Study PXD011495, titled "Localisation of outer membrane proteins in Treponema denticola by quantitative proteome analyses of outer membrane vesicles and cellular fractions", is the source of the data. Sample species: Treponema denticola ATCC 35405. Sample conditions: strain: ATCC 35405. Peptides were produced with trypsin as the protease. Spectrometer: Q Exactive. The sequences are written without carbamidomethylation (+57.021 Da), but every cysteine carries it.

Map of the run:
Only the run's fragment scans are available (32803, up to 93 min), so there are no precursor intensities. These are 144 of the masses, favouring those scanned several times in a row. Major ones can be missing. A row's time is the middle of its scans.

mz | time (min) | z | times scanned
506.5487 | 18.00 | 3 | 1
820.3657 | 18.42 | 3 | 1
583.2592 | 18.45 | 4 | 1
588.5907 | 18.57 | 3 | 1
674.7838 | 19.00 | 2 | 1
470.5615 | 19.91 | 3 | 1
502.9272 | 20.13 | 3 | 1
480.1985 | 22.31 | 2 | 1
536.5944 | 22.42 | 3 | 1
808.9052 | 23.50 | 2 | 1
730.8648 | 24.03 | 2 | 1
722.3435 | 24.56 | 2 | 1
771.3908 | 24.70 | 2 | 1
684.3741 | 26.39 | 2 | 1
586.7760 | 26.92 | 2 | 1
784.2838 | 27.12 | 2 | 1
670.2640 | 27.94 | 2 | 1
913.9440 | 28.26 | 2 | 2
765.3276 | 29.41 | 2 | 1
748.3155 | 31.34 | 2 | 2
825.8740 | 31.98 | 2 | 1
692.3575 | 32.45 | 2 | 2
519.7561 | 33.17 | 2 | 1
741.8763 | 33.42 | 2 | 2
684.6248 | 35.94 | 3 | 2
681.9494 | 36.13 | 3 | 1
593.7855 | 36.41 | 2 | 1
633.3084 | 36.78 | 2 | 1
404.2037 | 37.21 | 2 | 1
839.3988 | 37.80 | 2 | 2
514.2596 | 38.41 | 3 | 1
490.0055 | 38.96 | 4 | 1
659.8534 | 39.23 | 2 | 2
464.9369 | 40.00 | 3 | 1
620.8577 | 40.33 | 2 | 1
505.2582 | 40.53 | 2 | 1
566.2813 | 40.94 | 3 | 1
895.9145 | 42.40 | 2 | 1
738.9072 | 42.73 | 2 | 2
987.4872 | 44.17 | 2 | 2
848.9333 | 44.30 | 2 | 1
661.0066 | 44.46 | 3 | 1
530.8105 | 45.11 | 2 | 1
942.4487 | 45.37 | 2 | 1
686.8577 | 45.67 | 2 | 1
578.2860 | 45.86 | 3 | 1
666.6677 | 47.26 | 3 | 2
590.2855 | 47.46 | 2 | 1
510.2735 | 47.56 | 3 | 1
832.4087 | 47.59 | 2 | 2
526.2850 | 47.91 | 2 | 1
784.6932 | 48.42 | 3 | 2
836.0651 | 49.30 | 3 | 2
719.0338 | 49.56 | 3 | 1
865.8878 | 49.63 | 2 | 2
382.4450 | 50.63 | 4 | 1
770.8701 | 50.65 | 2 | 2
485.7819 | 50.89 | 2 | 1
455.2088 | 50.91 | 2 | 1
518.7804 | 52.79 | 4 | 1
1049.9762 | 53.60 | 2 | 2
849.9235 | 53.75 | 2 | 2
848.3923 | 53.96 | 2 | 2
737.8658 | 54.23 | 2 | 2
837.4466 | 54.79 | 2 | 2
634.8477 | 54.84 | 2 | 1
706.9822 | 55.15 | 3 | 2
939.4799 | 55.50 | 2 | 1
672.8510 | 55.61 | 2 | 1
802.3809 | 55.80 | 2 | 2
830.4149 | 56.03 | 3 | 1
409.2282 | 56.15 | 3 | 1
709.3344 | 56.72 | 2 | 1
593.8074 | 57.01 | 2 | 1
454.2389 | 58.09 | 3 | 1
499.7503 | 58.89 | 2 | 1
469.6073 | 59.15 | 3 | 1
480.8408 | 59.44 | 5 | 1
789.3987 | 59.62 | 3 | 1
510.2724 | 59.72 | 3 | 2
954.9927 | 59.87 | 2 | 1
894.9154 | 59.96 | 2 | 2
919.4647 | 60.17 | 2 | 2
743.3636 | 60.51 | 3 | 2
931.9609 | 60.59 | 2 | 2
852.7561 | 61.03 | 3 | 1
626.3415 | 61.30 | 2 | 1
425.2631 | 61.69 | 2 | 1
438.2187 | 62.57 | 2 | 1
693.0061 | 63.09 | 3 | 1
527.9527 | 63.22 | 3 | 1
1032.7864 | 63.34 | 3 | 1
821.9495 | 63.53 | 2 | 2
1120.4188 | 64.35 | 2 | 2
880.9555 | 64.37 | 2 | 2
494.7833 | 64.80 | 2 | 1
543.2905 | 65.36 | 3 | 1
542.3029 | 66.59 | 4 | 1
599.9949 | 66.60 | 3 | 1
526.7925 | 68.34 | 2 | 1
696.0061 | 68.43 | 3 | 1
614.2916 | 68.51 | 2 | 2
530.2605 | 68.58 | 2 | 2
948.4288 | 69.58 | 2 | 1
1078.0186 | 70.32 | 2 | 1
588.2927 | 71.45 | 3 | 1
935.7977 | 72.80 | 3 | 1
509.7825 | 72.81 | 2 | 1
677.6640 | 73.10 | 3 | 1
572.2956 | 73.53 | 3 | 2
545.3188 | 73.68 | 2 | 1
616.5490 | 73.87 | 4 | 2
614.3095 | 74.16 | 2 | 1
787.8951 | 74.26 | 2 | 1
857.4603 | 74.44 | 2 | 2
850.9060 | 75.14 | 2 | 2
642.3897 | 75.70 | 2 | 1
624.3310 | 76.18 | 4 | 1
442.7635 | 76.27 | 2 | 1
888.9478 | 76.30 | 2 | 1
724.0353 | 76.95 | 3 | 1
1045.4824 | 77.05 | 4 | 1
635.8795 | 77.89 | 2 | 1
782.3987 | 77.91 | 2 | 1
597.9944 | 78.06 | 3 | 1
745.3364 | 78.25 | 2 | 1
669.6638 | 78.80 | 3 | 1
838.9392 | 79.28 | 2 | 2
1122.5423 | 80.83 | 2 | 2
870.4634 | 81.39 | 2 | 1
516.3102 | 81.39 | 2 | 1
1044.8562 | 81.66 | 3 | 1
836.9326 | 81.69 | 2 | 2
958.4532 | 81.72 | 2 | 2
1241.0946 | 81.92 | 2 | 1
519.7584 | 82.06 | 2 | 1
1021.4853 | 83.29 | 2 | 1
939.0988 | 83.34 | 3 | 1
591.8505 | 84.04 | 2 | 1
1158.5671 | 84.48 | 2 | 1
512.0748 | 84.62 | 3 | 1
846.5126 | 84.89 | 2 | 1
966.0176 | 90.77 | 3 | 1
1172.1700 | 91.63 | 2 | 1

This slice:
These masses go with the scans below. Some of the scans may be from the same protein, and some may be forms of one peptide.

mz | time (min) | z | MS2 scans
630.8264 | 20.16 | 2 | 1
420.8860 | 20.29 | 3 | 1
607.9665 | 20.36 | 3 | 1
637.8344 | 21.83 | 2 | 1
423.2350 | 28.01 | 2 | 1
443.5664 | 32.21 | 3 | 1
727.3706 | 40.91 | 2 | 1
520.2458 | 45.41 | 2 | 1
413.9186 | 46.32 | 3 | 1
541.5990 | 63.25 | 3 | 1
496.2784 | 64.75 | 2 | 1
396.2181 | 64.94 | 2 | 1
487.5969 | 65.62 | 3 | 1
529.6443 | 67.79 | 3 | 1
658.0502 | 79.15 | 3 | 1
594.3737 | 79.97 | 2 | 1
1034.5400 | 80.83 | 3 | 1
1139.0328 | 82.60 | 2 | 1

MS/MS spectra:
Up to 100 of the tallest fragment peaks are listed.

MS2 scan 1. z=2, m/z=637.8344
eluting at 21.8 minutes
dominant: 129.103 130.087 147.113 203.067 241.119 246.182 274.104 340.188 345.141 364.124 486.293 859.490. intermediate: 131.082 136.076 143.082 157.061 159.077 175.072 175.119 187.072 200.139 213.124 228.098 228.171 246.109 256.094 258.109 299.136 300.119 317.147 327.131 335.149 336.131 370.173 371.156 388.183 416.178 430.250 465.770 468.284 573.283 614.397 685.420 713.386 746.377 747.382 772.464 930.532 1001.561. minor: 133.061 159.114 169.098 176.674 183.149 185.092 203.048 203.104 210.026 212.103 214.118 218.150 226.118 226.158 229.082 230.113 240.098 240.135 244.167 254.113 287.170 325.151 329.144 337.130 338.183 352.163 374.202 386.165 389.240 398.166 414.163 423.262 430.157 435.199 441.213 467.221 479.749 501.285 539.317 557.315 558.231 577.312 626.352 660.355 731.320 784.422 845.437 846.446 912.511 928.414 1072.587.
Assignments:
y1 +K	147.113
y2 +V	246.182
y3 +E[+14.0157]	389.240
y4 +P	486.293
y6 +AK	685.420
y7 +S	772.464
y8 +S	859.490
y8^2	430.250
y9 +A	930.532
y9^2	465.770
y10 +A	1001.561
y10^2	501.285
b2 +SD	203.067
b3 +A	274.104
b4 +A	345.141
b5 +A	416.178
y1-H2O	129.103
y1-NH3	130.087
y2-H2O	228.171
y4-H2O	468.284
y9-H2O	912.511
b3-H2O	256.094
b4-H2O	327.131
b5-H2O	398.166
a2	175.072
a3	246.109
a4	317.147
a5	388.183
AS-CO internal	131.082
AA internal	143.082
AS internal	159.077
DA internal	187.072
AK internal	200.139
AAS-H2O internal	212.103
PE[+14.0157]-CO internal	213.124
AAA internal	214.118
KP internal	226.158
AAS internal	230.113
PE[+14.0157] internal	241.119
DAA internal	258.109
SAK internal	287.170
DAAA internal	329.144
PE[+14.0157]V internal	340.188
SSAK internal	374.202
Plausible peptides:
1. SDAAASSAKPE[+14.0157]VK: 90%

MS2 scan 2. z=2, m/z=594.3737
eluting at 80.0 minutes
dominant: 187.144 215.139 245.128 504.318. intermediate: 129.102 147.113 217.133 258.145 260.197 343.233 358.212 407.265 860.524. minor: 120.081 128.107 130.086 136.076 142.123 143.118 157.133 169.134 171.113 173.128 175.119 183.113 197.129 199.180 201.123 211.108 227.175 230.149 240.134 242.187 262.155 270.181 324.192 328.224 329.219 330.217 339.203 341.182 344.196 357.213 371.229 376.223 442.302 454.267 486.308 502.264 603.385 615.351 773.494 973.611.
Assignments:
y1 +K	147.113
y2 +L	260.197
y3 +F	407.265
y4 +P	504.318
y5 +V	603.385
y7 +GL	773.494
y8 +S	860.524
y9 +L	973.611
b2 +TI	215.139
b3 +L	328.224
y1-H2O	129.102
y1-NH3	130.086
y2-H2O	242.187
y4-H2O	486.308
b2-H2O	197.129
b5-H2O	454.267
a2	187.144
GL-CO internal	143.118
GL internal	171.113
LS-CO internal	173.128
LS-H2O internal	183.113
IL-CO internal	199.180
LS internal	201.123
PF-CO internal	217.133
IL internal	227.175
LSG-H2O internal	240.134
PF internal	245.128
LSG internal	258.145
GLV internal	270.181
VPF internal	344.196
SGLV internal	357.213
PFL internal	358.212
ILSG internal	371.229
imm F	120.081
Plausible peptides:
1. TILSGLVPFLK: 99%

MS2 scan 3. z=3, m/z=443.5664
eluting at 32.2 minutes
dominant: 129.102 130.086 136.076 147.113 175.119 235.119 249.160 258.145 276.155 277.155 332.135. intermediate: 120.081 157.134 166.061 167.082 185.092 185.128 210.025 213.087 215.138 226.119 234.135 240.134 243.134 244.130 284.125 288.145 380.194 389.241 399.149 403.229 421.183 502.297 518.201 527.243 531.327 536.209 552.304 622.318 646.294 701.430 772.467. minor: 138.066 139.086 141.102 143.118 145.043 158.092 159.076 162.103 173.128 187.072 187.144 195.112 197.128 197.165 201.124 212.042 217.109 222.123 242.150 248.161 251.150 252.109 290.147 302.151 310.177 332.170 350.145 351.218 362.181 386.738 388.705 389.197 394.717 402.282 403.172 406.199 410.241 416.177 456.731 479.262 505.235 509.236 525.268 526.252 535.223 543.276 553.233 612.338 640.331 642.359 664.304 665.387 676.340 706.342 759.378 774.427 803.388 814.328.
Assignments:
y1 +K	147.113
y2 +E	276.155
y3 +I	389.241
y4 +Y	552.304
y5 +L	665.387
b2 +HP	235.119
b3 +D	350.145
b4 +A	421.183
b5 +D	536.209
b6 +K	664.304
b7^2 +L	389.197
y1-H2O	129.102
y1-NH3	130.086
y2-H2O	258.145
b2-H2O	217.109
b3-H2O	332.135
b4-H2O	403.172
b5-H2O	518.201
b6-H2O	646.294
b7-H2O	759.378
b7-H2O^2	380.194
PDA internal	284.125
PDAD internal	399.149
YIE internal	406.199
PDADK internal	527.243
PDADKL internal	640.331
imm Y	136.076
Plausible peptides:
1. HPDADKLYIEK: 99%

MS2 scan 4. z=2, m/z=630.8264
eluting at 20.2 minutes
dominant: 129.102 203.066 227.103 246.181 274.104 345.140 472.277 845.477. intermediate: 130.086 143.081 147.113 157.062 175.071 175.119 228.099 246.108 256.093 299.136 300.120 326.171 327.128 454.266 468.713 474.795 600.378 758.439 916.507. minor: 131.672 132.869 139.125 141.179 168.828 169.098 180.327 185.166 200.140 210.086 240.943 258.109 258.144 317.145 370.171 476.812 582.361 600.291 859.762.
Against scan 1, the neutral mass is about 14.02 Da lighter. Recurring here: that scan's b2, b3, b4, y1 and y2. Shifted by that mass: that scan's y4 to 472.277, y7 to 758.439, y8 to 845.477, y9 to 916.507.
Assignments:
y1 +K	147.113
y2 +V	246.181
y4 +PE	472.277
y5 +K	600.378
y7 +SA	758.439
y8 +S	845.477
y9 +A	916.507
b2 +SD	203.066
b3 +A	274.104
b4 +A	345.140
y1-H2O	129.102
y1-NH3	130.086
y4-H2O	454.266
y5-H2O	582.361
b3-H2O	256.093
b4-H2O	327.128
a2	175.071
a3	246.108
a4	317.145
AA internal	143.081
AK internal	200.140
PE internal	227.103
DAA internal	258.109
PEV internal	326.171
Plausible peptides:
1. SDAAASSAKPEVK: 99%

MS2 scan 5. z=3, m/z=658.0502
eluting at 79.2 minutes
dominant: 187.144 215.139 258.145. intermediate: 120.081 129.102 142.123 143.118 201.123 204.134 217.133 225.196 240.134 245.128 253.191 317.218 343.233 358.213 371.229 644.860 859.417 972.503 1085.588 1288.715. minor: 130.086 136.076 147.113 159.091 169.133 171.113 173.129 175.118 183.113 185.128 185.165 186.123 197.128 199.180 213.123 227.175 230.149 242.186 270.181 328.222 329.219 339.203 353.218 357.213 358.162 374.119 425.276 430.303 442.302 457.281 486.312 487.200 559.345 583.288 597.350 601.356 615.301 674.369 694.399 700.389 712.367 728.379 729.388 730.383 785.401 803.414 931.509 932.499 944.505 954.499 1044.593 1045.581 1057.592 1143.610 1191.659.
Compared with scan 2, this peptide measures about 784.40 Da heavier. Recurring here: that scan's b2, b3 and y1. Moved by the same mass: that scan's y2 to 1044.593 (y9 here), y3 to 1191.659 (y10 here), y4 to 1288.715 (y11 here).
Assignments:
y1 +K	147.113
y2 +G	204.134
y3 +L	317.218
y4 +I	430.303
y5 +E	559.345
y6 +D	674.369
y7 +E	803.414
y8 +K	931.509
y9 +L	1044.593
y10 +F	1191.659
y11 +P	1288.715
y11^2	644.860
y12^2 +V	694.399
b2 +TI	215.139
b3 +L	328.222
y1-H2O	129.102
y1-NH3	130.086
y2-H2O	186.123
y7-H2O	785.401
b2-H2O	197.128
a2	187.144
GL-CO internal	143.118
GL internal	171.113
LS-CO internal	173.129
LS-H2O internal	183.113
IL-CO internal	199.180
LS internal	201.123
PF-CO internal	217.133
IL internal	227.175
KE-CO internal	230.149
KE-H2O internal	240.134
LK internal	242.186
PF internal	245.128
KE internal	258.145
GLV internal	270.181
LKE-H2O internal	353.218
SGLV internal	357.213
DEI internal	358.162
PFL internal	358.213
LKE internal	371.229
EDE internal	374.119
LVPF internal	457.281
EDEI internal	487.200
imm F	120.081
Plausible peptides:
1. TILSGLVPFLKEDEILGK: 99%

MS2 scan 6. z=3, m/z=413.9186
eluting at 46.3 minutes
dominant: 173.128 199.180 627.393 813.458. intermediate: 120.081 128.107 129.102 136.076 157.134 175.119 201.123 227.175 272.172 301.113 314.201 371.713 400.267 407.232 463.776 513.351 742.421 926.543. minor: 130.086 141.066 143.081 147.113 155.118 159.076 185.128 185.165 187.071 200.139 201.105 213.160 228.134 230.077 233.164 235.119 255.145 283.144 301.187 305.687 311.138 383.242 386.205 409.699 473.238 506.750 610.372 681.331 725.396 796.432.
Assignments:
y1 +R	175.119
y2 +P	272.172
y3 +K	400.267
y4 +L	513.351
y5 +N	627.393
y5^2	314.201
y6 +D	742.421
y6^2	371.713
y7 +A	813.458
y7^2	407.232
y8 +I	926.543
y8^2	463.776
b2 +TV	201.123
y2-NH3	255.145
y3-NH3	383.242
y5-NH3	610.372
y5-NH3^2	305.687
y6-NH3	725.396
y7-NH3	796.432
a2	173.128
IA-CO internal	157.134
AD-CO internal	159.076
IA internal	185.128
VI-CO internal	185.165
AD internal	187.071
II-CO internal	199.180
NL-CO internal	200.139
VI internal	213.160
II internal	227.175
NL internal	228.134
DN internal	230.077
ADN internal	301.113
Plausible peptides:
1. TVIIADNLKPR: 99%

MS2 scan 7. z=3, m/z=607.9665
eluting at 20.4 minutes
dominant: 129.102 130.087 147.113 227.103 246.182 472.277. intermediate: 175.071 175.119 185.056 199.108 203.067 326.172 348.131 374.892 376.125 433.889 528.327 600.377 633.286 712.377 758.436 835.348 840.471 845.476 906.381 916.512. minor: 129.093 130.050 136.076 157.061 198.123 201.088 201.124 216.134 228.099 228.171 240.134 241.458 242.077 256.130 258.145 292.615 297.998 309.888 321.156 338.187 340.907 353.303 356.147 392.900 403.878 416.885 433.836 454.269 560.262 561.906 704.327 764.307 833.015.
Relative to scan 4, this peptide measures about 561.24 Da heavier. Shared peaks include scan 4's y1, y2, y4, y5, y7, y8 and y9. Shifted by that mass: that scan's b2 to 764.307 (b8 here), b3 to 835.348 (b9 here), b4 to 906.381 (b10 here).
Assignments:
y1 +K	147.113
y2 +V	246.182
y4 +PE	472.277
y5 +K	600.377
y7 +SA	758.436
y8 +S	845.476
y9 +A	916.512
b2 +DS	203.067
b8	764.307
b9 +A	835.348
b10 +A	906.381
y1-H2O	129.102
y1-NH3	130.087
y2-H2O	228.171
y4-H2O	454.269
b2-H2O	185.056
b3-H2O	242.077
a2	175.071
PEV internal	326.172
Plausible peptides:
1. DSGSSKSDAAASSAKPEVK: 99%

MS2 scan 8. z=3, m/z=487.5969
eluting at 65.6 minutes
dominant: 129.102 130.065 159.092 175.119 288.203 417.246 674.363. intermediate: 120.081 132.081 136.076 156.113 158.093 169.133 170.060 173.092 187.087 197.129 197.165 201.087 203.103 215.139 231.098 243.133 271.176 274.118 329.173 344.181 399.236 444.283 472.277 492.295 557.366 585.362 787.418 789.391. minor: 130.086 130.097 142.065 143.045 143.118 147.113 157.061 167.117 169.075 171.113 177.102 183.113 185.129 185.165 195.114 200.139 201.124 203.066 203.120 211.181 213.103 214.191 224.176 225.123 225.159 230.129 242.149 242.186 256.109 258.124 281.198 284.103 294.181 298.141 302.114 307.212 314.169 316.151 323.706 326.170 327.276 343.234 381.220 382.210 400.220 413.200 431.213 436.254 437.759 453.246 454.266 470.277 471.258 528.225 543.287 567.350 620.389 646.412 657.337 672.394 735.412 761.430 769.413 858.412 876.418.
Assignments:
y1 +R	175.119
y2 +L	288.203
y3 +E	417.246
y5 +WA	674.363
y6 +D	789.391
y7 +S	876.418
b2 +KI	242.186
b3 +T	343.234
b4 +E	472.277
b5 +L	585.362
b6 +S	672.394
b7 +D	787.418
y1-NH3	158.093
y2-NH3	271.176
y3-H2O	399.236
y3-NH3	400.220
y4-H2O	470.277
y4-NH3	471.258
y5-NH3	657.337
y5-NH3^2	329.173
y7-H2O	858.412
b2-H2O	224.176
b2-NH3	225.159
b4-H2O	454.266
b5-H2O	567.350
b7-H2O	769.413
a2	214.191
a4	444.283
a5	557.366
AE-CO internal	173.092
LS-H2O internal	183.113
IT-H2O internal	197.129
AE internal	201.087
LS internal	201.124
SD internal	203.066
TE-CO internal	203.103
IT internal	215.139
EL-H2O internal	225.123
WA-CO internal	230.129
TE internal	231.098
EL internal	243.133
WA internal	258.124
DW-CO internal	274.118
LSD-H2O internal	298.141
DW internal	302.114
AEL internal	314.169
LSD internal	316.151
ITE-H2O internal	326.170
ITE internal	344.181
TELS internal	431.213
imm W	159.092
Plausible peptides:
1. KITELSDWAELR: 99%

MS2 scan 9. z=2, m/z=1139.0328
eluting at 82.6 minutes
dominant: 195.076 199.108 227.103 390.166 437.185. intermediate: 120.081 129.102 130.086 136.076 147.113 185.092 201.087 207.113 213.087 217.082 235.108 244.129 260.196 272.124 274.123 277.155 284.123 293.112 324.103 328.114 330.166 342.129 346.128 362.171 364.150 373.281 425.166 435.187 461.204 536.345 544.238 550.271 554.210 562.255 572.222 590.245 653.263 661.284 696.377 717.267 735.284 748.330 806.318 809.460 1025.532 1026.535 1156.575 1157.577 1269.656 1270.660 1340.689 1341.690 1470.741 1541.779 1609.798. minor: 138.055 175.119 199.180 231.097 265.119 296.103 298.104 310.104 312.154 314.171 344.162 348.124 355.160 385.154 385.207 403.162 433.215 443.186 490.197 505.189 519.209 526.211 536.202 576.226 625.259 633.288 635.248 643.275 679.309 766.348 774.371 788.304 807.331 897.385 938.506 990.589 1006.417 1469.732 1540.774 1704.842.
Assignments:
y1 +K	147.113
y2 +I	260.196
y3 +L	373.281
y4 +Y	536.345
y5 +C	696.377
y6 +L	809.460
y7 +E	938.506
y8 +S	1025.532
y9 +M	1156.575
y10 +L	1269.656
y11 +A	1340.689
y12 +E	1469.732
y13 +A	1540.774
b2 +ET	231.097
b3 +D	346.128
b5 +PE	572.222
b6 +Y	735.284
b7 +A	806.318
y1-H2O	129.102
y1-NH3	130.086
b2-H2O	213.087
b3-H2O	328.114
b4-H2O	425.166
b5-H2O	554.210
b6-H2O	717.267
b7-H2O	788.304
AEA internal	272.124
SEL-H2O internal	312.154
EAL internal	314.171
SEL internal	330.166
DPE internal	342.129
MSE internal	348.124
EYA internal	364.150
ELC-H2O internal	385.154
AEAL internal	385.207
PEY internal	390.166
ELC internal	403.162
YAEA internal	435.187
LCY internal	437.185
PEYA internal	461.204
SELC internal	490.197
LCYL internal	550.271
PEYAE internal	590.245
PEYAEA internal	661.284
imm Y	136.076
y8 M+1	1026.535
y9 M+1	1157.577
y10 M+1	1270.660
y11 M+1	1341.690
y12 M+1	1470.741
y13 M+1	1541.779
Plausible peptides:
1. ETDPEYAEALMSELCYLIK at M+2: 99%

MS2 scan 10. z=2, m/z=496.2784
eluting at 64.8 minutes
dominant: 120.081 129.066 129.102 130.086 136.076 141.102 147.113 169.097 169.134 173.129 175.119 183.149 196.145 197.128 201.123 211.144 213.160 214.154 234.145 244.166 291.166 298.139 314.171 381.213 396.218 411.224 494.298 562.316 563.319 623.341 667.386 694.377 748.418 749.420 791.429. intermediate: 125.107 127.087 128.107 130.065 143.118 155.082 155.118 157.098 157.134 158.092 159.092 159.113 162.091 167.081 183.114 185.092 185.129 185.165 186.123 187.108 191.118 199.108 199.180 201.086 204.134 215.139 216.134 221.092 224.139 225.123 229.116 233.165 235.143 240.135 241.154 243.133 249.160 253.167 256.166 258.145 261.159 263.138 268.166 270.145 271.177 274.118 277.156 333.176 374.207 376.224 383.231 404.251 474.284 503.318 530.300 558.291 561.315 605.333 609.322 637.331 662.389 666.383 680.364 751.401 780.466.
Assignments:
y1 +K	147.113
y2 +S	234.145
y3 +F	381.213
y4 +L	494.298
y5 +E	623.341
y6 +A	694.377
y7 +P	791.429
y7^2	396.218
b2 +LS	201.123
y1-H2O	129.102
y1-NH3	130.086
y2-H2O	216.134
y5-H2O	605.333
b2-H2O	183.114
a2	173.129
PAE internal	298.139
AEL internal	314.171
PAEL internal	411.224
PAELF internal	558.291
imm F	120.081
Plausible peptides:
1. LSPAELFSK: 99%

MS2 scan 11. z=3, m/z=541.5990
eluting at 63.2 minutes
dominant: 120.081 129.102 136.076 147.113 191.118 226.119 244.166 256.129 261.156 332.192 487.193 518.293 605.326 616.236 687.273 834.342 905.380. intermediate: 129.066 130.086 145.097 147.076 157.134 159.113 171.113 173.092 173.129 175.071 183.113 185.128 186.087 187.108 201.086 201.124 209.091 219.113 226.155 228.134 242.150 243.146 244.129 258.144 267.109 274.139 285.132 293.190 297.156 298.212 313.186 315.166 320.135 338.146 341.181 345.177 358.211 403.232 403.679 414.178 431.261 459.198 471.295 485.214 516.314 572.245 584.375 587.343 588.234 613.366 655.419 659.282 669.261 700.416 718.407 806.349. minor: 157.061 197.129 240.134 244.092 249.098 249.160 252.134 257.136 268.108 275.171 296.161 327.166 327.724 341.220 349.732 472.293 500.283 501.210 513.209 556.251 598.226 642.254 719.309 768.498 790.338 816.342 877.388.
Assignments:
y1 +K	147.113
y2 +N	261.156
y3 +A	332.192
y4 +V	431.261
y5 +S	518.293
y6 +S	605.326
y7 +L	718.407
b4	487.193
b5 +E	616.236
b6 +A	687.273
b7 +F	834.342
b8 +A	905.380
y1-H2O	129.102
y1-NH3	130.086
y2-H2O	243.146
y2-NH3	244.129
y3-NH3	315.166
y5-H2O	500.283
b5-H2O	598.226
b6-H2O	669.261
a2	175.071
a4	459.198
a6	659.282
a7	806.349
a8	877.388
AL-CO internal	157.134
SV-CO internal	159.113
VA internal	171.113
EA-CO internal	173.092
LS-CO internal	173.129
LS-H2O internal	183.113
AL internal	185.128
AN internal	186.087
SV internal	187.108
AF-CO internal	191.118
EA internal	201.086
LS internal	201.124
AF internal	219.113
SVA-H2O internal	240.134
HE-H2O internal	249.098
SSV-H2O internal	256.129
SVA internal	258.144
HE internal	267.109
SSV internal	274.139
FH internal	285.132
HEA-H2O internal	320.135
HEA internal	338.146
SSVA internal	345.177
AFAL internal	403.232
FHE internal	414.178
FHEA internal	485.214
SFHE internal	501.210
imm F	120.081
Plausible peptides:
1. DSFHEAFALSSVANK: 99%
Probable second peptide in the scan: KKNEILQLAILNPK (3+), giving y2 244.166, y3 358.211, y4 471.295, y5 584.375, b5 613.366, y7 768.498

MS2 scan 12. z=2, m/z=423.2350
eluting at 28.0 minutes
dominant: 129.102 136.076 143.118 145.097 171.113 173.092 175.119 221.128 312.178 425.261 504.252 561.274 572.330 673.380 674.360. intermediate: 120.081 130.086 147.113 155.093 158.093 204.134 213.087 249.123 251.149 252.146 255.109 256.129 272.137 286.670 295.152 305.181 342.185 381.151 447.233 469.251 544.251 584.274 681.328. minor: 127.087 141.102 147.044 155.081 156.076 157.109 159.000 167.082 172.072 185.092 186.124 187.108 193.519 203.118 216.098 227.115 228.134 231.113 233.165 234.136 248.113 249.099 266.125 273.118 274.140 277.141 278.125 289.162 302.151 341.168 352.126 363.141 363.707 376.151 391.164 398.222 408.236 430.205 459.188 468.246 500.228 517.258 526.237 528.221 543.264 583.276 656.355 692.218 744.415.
Assignments:
y1 +R	175.119
y2 +H	312.178
y3 +I	425.261
y4 +F	572.330
y4^2	286.670
y5 +T	673.380
y6 +A	744.415
b2 +TA	173.092
b3 +T	274.140
y1-H2O	157.109
y1-NH3	158.093
y2-NH3	295.152
y3-NH3	408.236
y5-NH3	656.355
y6-H2O^2	363.707
b2-H2O	155.081
b3-H2O	256.129
a2	145.097
FIH internal	398.222
imm F	120.081
Plausible peptides:
1. TATFIHR: 99%
Probable second peptide in the scan: YPDYTGK (2+), giving y1 147.113, y2 204.134, y3 305.181, b3 376.151, y4 468.246, y5 583.276

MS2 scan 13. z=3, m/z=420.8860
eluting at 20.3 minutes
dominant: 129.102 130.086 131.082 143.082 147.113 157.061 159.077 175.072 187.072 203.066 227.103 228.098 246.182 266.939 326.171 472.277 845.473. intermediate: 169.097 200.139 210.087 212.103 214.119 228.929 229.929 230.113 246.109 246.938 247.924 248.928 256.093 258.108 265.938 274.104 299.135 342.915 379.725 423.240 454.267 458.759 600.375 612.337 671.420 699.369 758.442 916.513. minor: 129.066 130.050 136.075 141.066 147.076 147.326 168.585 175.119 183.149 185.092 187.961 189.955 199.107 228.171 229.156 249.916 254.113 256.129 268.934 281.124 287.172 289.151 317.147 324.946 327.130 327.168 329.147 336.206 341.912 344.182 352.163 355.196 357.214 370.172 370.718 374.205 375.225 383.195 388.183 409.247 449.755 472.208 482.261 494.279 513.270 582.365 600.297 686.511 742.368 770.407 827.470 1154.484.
Same neutral mass as scan 4, in a different charge state and at about the same time. Recurring here: scan 4's b3, y1, y2, y4, y5, y7, y8 and y9.
Assignments:
y1 +K	147.113
y2 +V	246.182
y3 +E	375.225
y4 +P	472.277
y5 +K	600.375
y6^2 +A	336.206
y7 +S	758.442
y7^2	379.725
y8 +S	845.473
y8^2	423.240
y9 +A	916.513
y9^2	458.759
y10^2 +A	494.279
b2 +SD	203.066
b3 +A	274.104
y1-H2O	129.102
y1-NH3	130.086
y2-H2O	228.171
y2-NH3	229.156
y3-H2O	357.214
y4-H2O	454.267
y5-H2O	582.365
y7-H2O^2	370.718
y8-H2O	827.470
y9-H2O^2	449.755
b3-H2O	256.093
b4-H2O	327.130
a2	175.072
a3	246.109
AS-CO internal	131.082
AS-H2O internal	141.066
AA internal	143.082
AS internal	159.077
DA internal	187.072
PE-CO internal	199.107
AK internal	200.139
AAS-H2O internal	212.103
AAA internal	214.119
PE internal	227.103
AAS internal	230.113
DAA internal	258.108
SAK internal	287.172
AASS internal	317.147
PEV internal	326.171
DAAA internal	329.147
KPE internal	355.196
SSAK internal	374.205
Plausible peptides:
1. SDAAASSAKPEVK: 99%

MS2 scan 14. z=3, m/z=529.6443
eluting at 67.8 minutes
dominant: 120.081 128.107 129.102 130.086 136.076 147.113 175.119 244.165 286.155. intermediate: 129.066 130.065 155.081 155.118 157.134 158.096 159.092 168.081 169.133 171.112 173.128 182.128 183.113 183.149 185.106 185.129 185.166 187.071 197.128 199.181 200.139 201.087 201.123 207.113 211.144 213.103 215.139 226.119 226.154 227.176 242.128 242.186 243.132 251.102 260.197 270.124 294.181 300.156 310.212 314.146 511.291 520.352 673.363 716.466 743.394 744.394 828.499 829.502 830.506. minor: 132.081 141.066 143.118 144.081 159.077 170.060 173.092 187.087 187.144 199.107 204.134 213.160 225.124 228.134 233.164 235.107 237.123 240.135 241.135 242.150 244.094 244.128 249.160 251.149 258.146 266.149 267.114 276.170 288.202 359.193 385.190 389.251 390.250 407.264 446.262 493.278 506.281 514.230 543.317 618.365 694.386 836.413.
Assignments:
y1 +K	147.113
y2 +F	294.181
y3 +I	407.264
y3^2	204.134
y4 +I	520.352
y5^2 +V	310.212
y6 +P	716.466
y7 +N	830.506
b2 +EG	187.071
b3 +L	300.156
y1-H2O	129.102
y1-NH3	130.086
y2-H2O	276.170
y3-H2O	389.251
b5-H2O	511.291
a2	159.077
imm F	120.081
Plausible peptides:
1. EGLKTVENPVIIFK: 99%

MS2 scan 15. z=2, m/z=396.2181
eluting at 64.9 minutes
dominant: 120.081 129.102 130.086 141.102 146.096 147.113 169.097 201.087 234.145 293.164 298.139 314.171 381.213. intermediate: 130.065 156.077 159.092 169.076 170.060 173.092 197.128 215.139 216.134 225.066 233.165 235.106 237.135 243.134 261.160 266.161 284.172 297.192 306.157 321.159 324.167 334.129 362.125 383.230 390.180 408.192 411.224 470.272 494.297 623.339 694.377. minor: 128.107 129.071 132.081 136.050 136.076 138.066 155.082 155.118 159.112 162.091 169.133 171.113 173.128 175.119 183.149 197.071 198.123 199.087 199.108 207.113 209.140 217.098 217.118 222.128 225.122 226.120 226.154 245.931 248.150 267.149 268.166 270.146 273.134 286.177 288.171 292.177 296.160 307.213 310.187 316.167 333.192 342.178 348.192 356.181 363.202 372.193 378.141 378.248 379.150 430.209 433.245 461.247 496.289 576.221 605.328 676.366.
Compared with scan 10, the neutral mass is about 200.12 Da lighter. The peaks in common include that scan's y1, y2, y3, y4, y5 and y6.
Assignments:
y1 +K	147.113
y2 +S	234.145
y3 +F	381.213
y4 +L	494.297
y5 +E	623.339
y6 +A	694.377
b2 +PA	169.097
b3 +E	298.139
b4 +L	411.224
y1-H2O	129.102
y1-NH3	130.086
y2-H2O	216.134
y2-NH3	217.118
y3-H2O	363.202
y5-H2O	605.328
y6-H2O	676.366
a2	141.102
a3	270.146
a4	383.230
AE-CO internal	173.092
AE internal	201.087
FS-CO internal	207.113
EL-CO internal	215.139
FS-H2O internal	217.098
EL-H2O internal	225.122
LF-CO internal	233.165
FS internal	235.106
EL internal	243.134
LF internal	261.160
AEL-H2O internal	296.160
AEL internal	314.171
LFS internal	348.192
imm F	120.081
Plausible peptides:
1. PAELFSK: 99%

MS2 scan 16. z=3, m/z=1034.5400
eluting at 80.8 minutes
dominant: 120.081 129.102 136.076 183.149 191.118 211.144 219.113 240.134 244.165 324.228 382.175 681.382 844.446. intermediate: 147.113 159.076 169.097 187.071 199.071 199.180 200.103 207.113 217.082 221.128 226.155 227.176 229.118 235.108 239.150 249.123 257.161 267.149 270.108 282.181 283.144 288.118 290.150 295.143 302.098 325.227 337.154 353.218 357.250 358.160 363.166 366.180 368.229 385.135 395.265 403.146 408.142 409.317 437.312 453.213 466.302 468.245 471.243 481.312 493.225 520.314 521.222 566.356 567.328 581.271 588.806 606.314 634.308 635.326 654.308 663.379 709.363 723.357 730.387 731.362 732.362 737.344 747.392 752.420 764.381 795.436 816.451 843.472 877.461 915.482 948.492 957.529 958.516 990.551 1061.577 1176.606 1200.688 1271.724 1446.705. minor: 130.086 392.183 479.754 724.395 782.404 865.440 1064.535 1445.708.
Assignments:
y1 +K	147.113
y2 +P	244.165
y3 +I	357.250
y4 +Y	520.314
y6 +ED	764.381
y8 +LI	990.551
y10 +PI	1200.688
y11 +A	1271.724
b2 +AF	219.113
b3 +Y	382.175
b4 +A	453.213
b5 +Q	581.271
b6 +K	709.363
b8 +PA	877.461
b9 +A	948.492
b10 +I	1061.577
b11 +D	1176.606
b11^2	588.806
b14^2 +ADT	732.362
y1-H2O	129.102
y1-NH3	130.086
y2-H2O	226.155
b14-H2O	1445.708
b14-H2O^2	723.357
a2	191.118
DA-CO internal	159.076
PA internal	169.097
PI-CO internal	183.149
DA internal	187.071
DT-H2O internal	199.071
IL-CO internal	199.180
AQ internal	200.103
YA-CO internal	207.113
PI internal	211.144
DT internal	217.082
TF-CO internal	221.128
IL internal	227.176
ID internal	229.118
YA internal	235.108
PAA internal	240.134
TF internal	249.123
QK internal	257.161
FF-CO internal	267.149
ADT-H2O internal	270.108
API internal	282.181
ADT internal	288.118
FAA internal	290.150
FF internal	295.143
DAD internal	302.098
PIL internal	324.228
PAAI internal	353.218
IED internal	358.160
YAQ internal	363.166
FFA internal	366.180
KPAA internal	368.229
DYI internal	392.183
APIL internal	395.265
DADT internal	403.146
EDY internal	408.142
PILI internal	437.312
PAAID internal	468.245
LIED internal	471.243
IEDY internal	521.222
PILIE internal	566.356
PILIED internal	681.382
imm F	120.081
imm Y	136.076
b14-H2O M+1	1446.705
Plausible peptides:
1. AFYAQKPAAIDADTFFAAPILIEDYIPK at M+2: 99%

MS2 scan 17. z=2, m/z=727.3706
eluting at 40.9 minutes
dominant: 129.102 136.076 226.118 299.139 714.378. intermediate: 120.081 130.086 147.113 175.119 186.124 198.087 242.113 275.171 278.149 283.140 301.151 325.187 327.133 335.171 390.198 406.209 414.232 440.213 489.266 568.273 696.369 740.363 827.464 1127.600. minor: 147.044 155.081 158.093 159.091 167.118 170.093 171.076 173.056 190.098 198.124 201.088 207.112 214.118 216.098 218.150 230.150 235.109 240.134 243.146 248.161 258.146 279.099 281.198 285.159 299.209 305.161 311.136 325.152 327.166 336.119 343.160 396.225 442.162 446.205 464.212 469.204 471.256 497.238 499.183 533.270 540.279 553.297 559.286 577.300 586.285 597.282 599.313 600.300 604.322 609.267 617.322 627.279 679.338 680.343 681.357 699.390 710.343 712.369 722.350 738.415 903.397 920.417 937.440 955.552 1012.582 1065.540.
Assignments:
y1 +K	147.113
y2 +A	218.150
y3 +G	275.171
y4 +D	390.198
y5 +V	489.266
y6 +Q	617.322
y7 +P	714.378
y8 +I	827.464
y8^2	414.232
y9 +K	955.552
y10 +G	1012.582
y11 +D	1127.600
b2 +YY	327.133
b3 +D	442.162
b4 +G	499.183
b5 +K	627.279
b6 +I	740.363
y1-H2O	129.102
y1-NH3	130.086
y3-NH3	258.146
y5-H2O	471.256
y6-H2O	599.313
y6-NH3	600.300
y7-H2O	696.369
b5-H2O	609.267
b6-H2O	722.350
a2	299.139
a6	712.369
DG internal	173.056
GK internal	186.124
PQ-CO internal	198.124
PQ internal	226.118
YD internal	279.099
GKI internal	299.209
DGK internal	301.151
PQV internal	325.187
YDG internal	336.119
QVD internal	343.160
PQVD internal	440.213
YDGK internal	464.212
PQVDG internal	497.238
PQVDGA internal	568.273
imm Y	136.076
Plausible peptides:
1. YYDGKIPQVDGAK: 99%

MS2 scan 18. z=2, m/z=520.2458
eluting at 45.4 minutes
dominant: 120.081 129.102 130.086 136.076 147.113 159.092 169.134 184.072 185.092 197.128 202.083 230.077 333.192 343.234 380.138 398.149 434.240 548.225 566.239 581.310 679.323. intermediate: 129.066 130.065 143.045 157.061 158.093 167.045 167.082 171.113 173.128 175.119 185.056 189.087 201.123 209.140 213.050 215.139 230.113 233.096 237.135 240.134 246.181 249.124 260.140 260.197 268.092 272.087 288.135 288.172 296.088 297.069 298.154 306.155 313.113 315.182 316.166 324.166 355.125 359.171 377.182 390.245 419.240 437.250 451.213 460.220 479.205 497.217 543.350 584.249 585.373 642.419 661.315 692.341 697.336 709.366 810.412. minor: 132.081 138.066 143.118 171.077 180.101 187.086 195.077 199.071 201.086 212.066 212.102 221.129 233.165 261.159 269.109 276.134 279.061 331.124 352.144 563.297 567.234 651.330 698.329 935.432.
Assignments:
y1 +K	147.113
y2 +W	333.192
y3 +T	434.240
y4 +F	581.310
y5 +Q	709.366
y6 +T	810.412
b2 +ND	230.077
b3 +T	331.124
y1-H2O	129.102
y1-NH3	130.086
y2-H2O	315.182
y2-NH3	316.166
y4-H2O	563.297
y5-NH3	692.341
b2-H2O	212.066
b2-NH3	213.050
b3-H2O	313.113
a2	202.083
TQF-H2O internal	359.171
TQF internal	377.182
imm F	120.081
imm W	159.092
Plausible peptides:
1. NDTQFTWK: 99%

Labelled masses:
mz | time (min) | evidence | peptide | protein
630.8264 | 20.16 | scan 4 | SDAAASSAKPEVK | metG
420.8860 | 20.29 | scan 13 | SDAAASSAKPEVK | metG
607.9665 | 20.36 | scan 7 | DSGSSKSDAAASSAKPEVK | metG
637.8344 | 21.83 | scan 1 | SDAAASSAKPE[+14.0157]VK | metG
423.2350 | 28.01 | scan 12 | TATFIHR | metG
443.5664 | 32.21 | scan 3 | HPDADKLYIEK | metG
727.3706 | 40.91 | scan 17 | YYDGKIPQVDGAK | metG
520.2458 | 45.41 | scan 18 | NDTQFTWK | metG
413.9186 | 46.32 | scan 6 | TVIIADNLKPR | metG
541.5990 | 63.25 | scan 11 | DSFHEAFALSSVANK | metG
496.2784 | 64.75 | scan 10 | LSPAELFSK | metG
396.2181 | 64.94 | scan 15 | PAELFSK | metG
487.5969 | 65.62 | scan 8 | KITELSDWAELR | metG
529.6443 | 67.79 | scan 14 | EGLKTVENPVIIFK | metG
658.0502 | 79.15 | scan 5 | TILSGLVPFLKEDEILGK | metG
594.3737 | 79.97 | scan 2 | TILSGLVPFLK | metG
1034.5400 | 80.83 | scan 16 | AFYAQKPAAIDADTFFAAPILIEDYIPK at M+2 | metG
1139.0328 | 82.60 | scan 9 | ETDPEYAEALMSELCYLIK at M+2 | metG

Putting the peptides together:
- Scans 1, 2, 3, 4, 5, 6, 7, 8, 9, 10, 11, 12, 13, 14, 15, 16, 17 and 18: 16 peptides of Methionine--tRNA ligase (metG, Q73NT9). These scans cover residues 370-377, 398-417, 440-466, 478-496, 551-564, 597-624, 639-649, 659-687 and 742-769 of its 793 residues.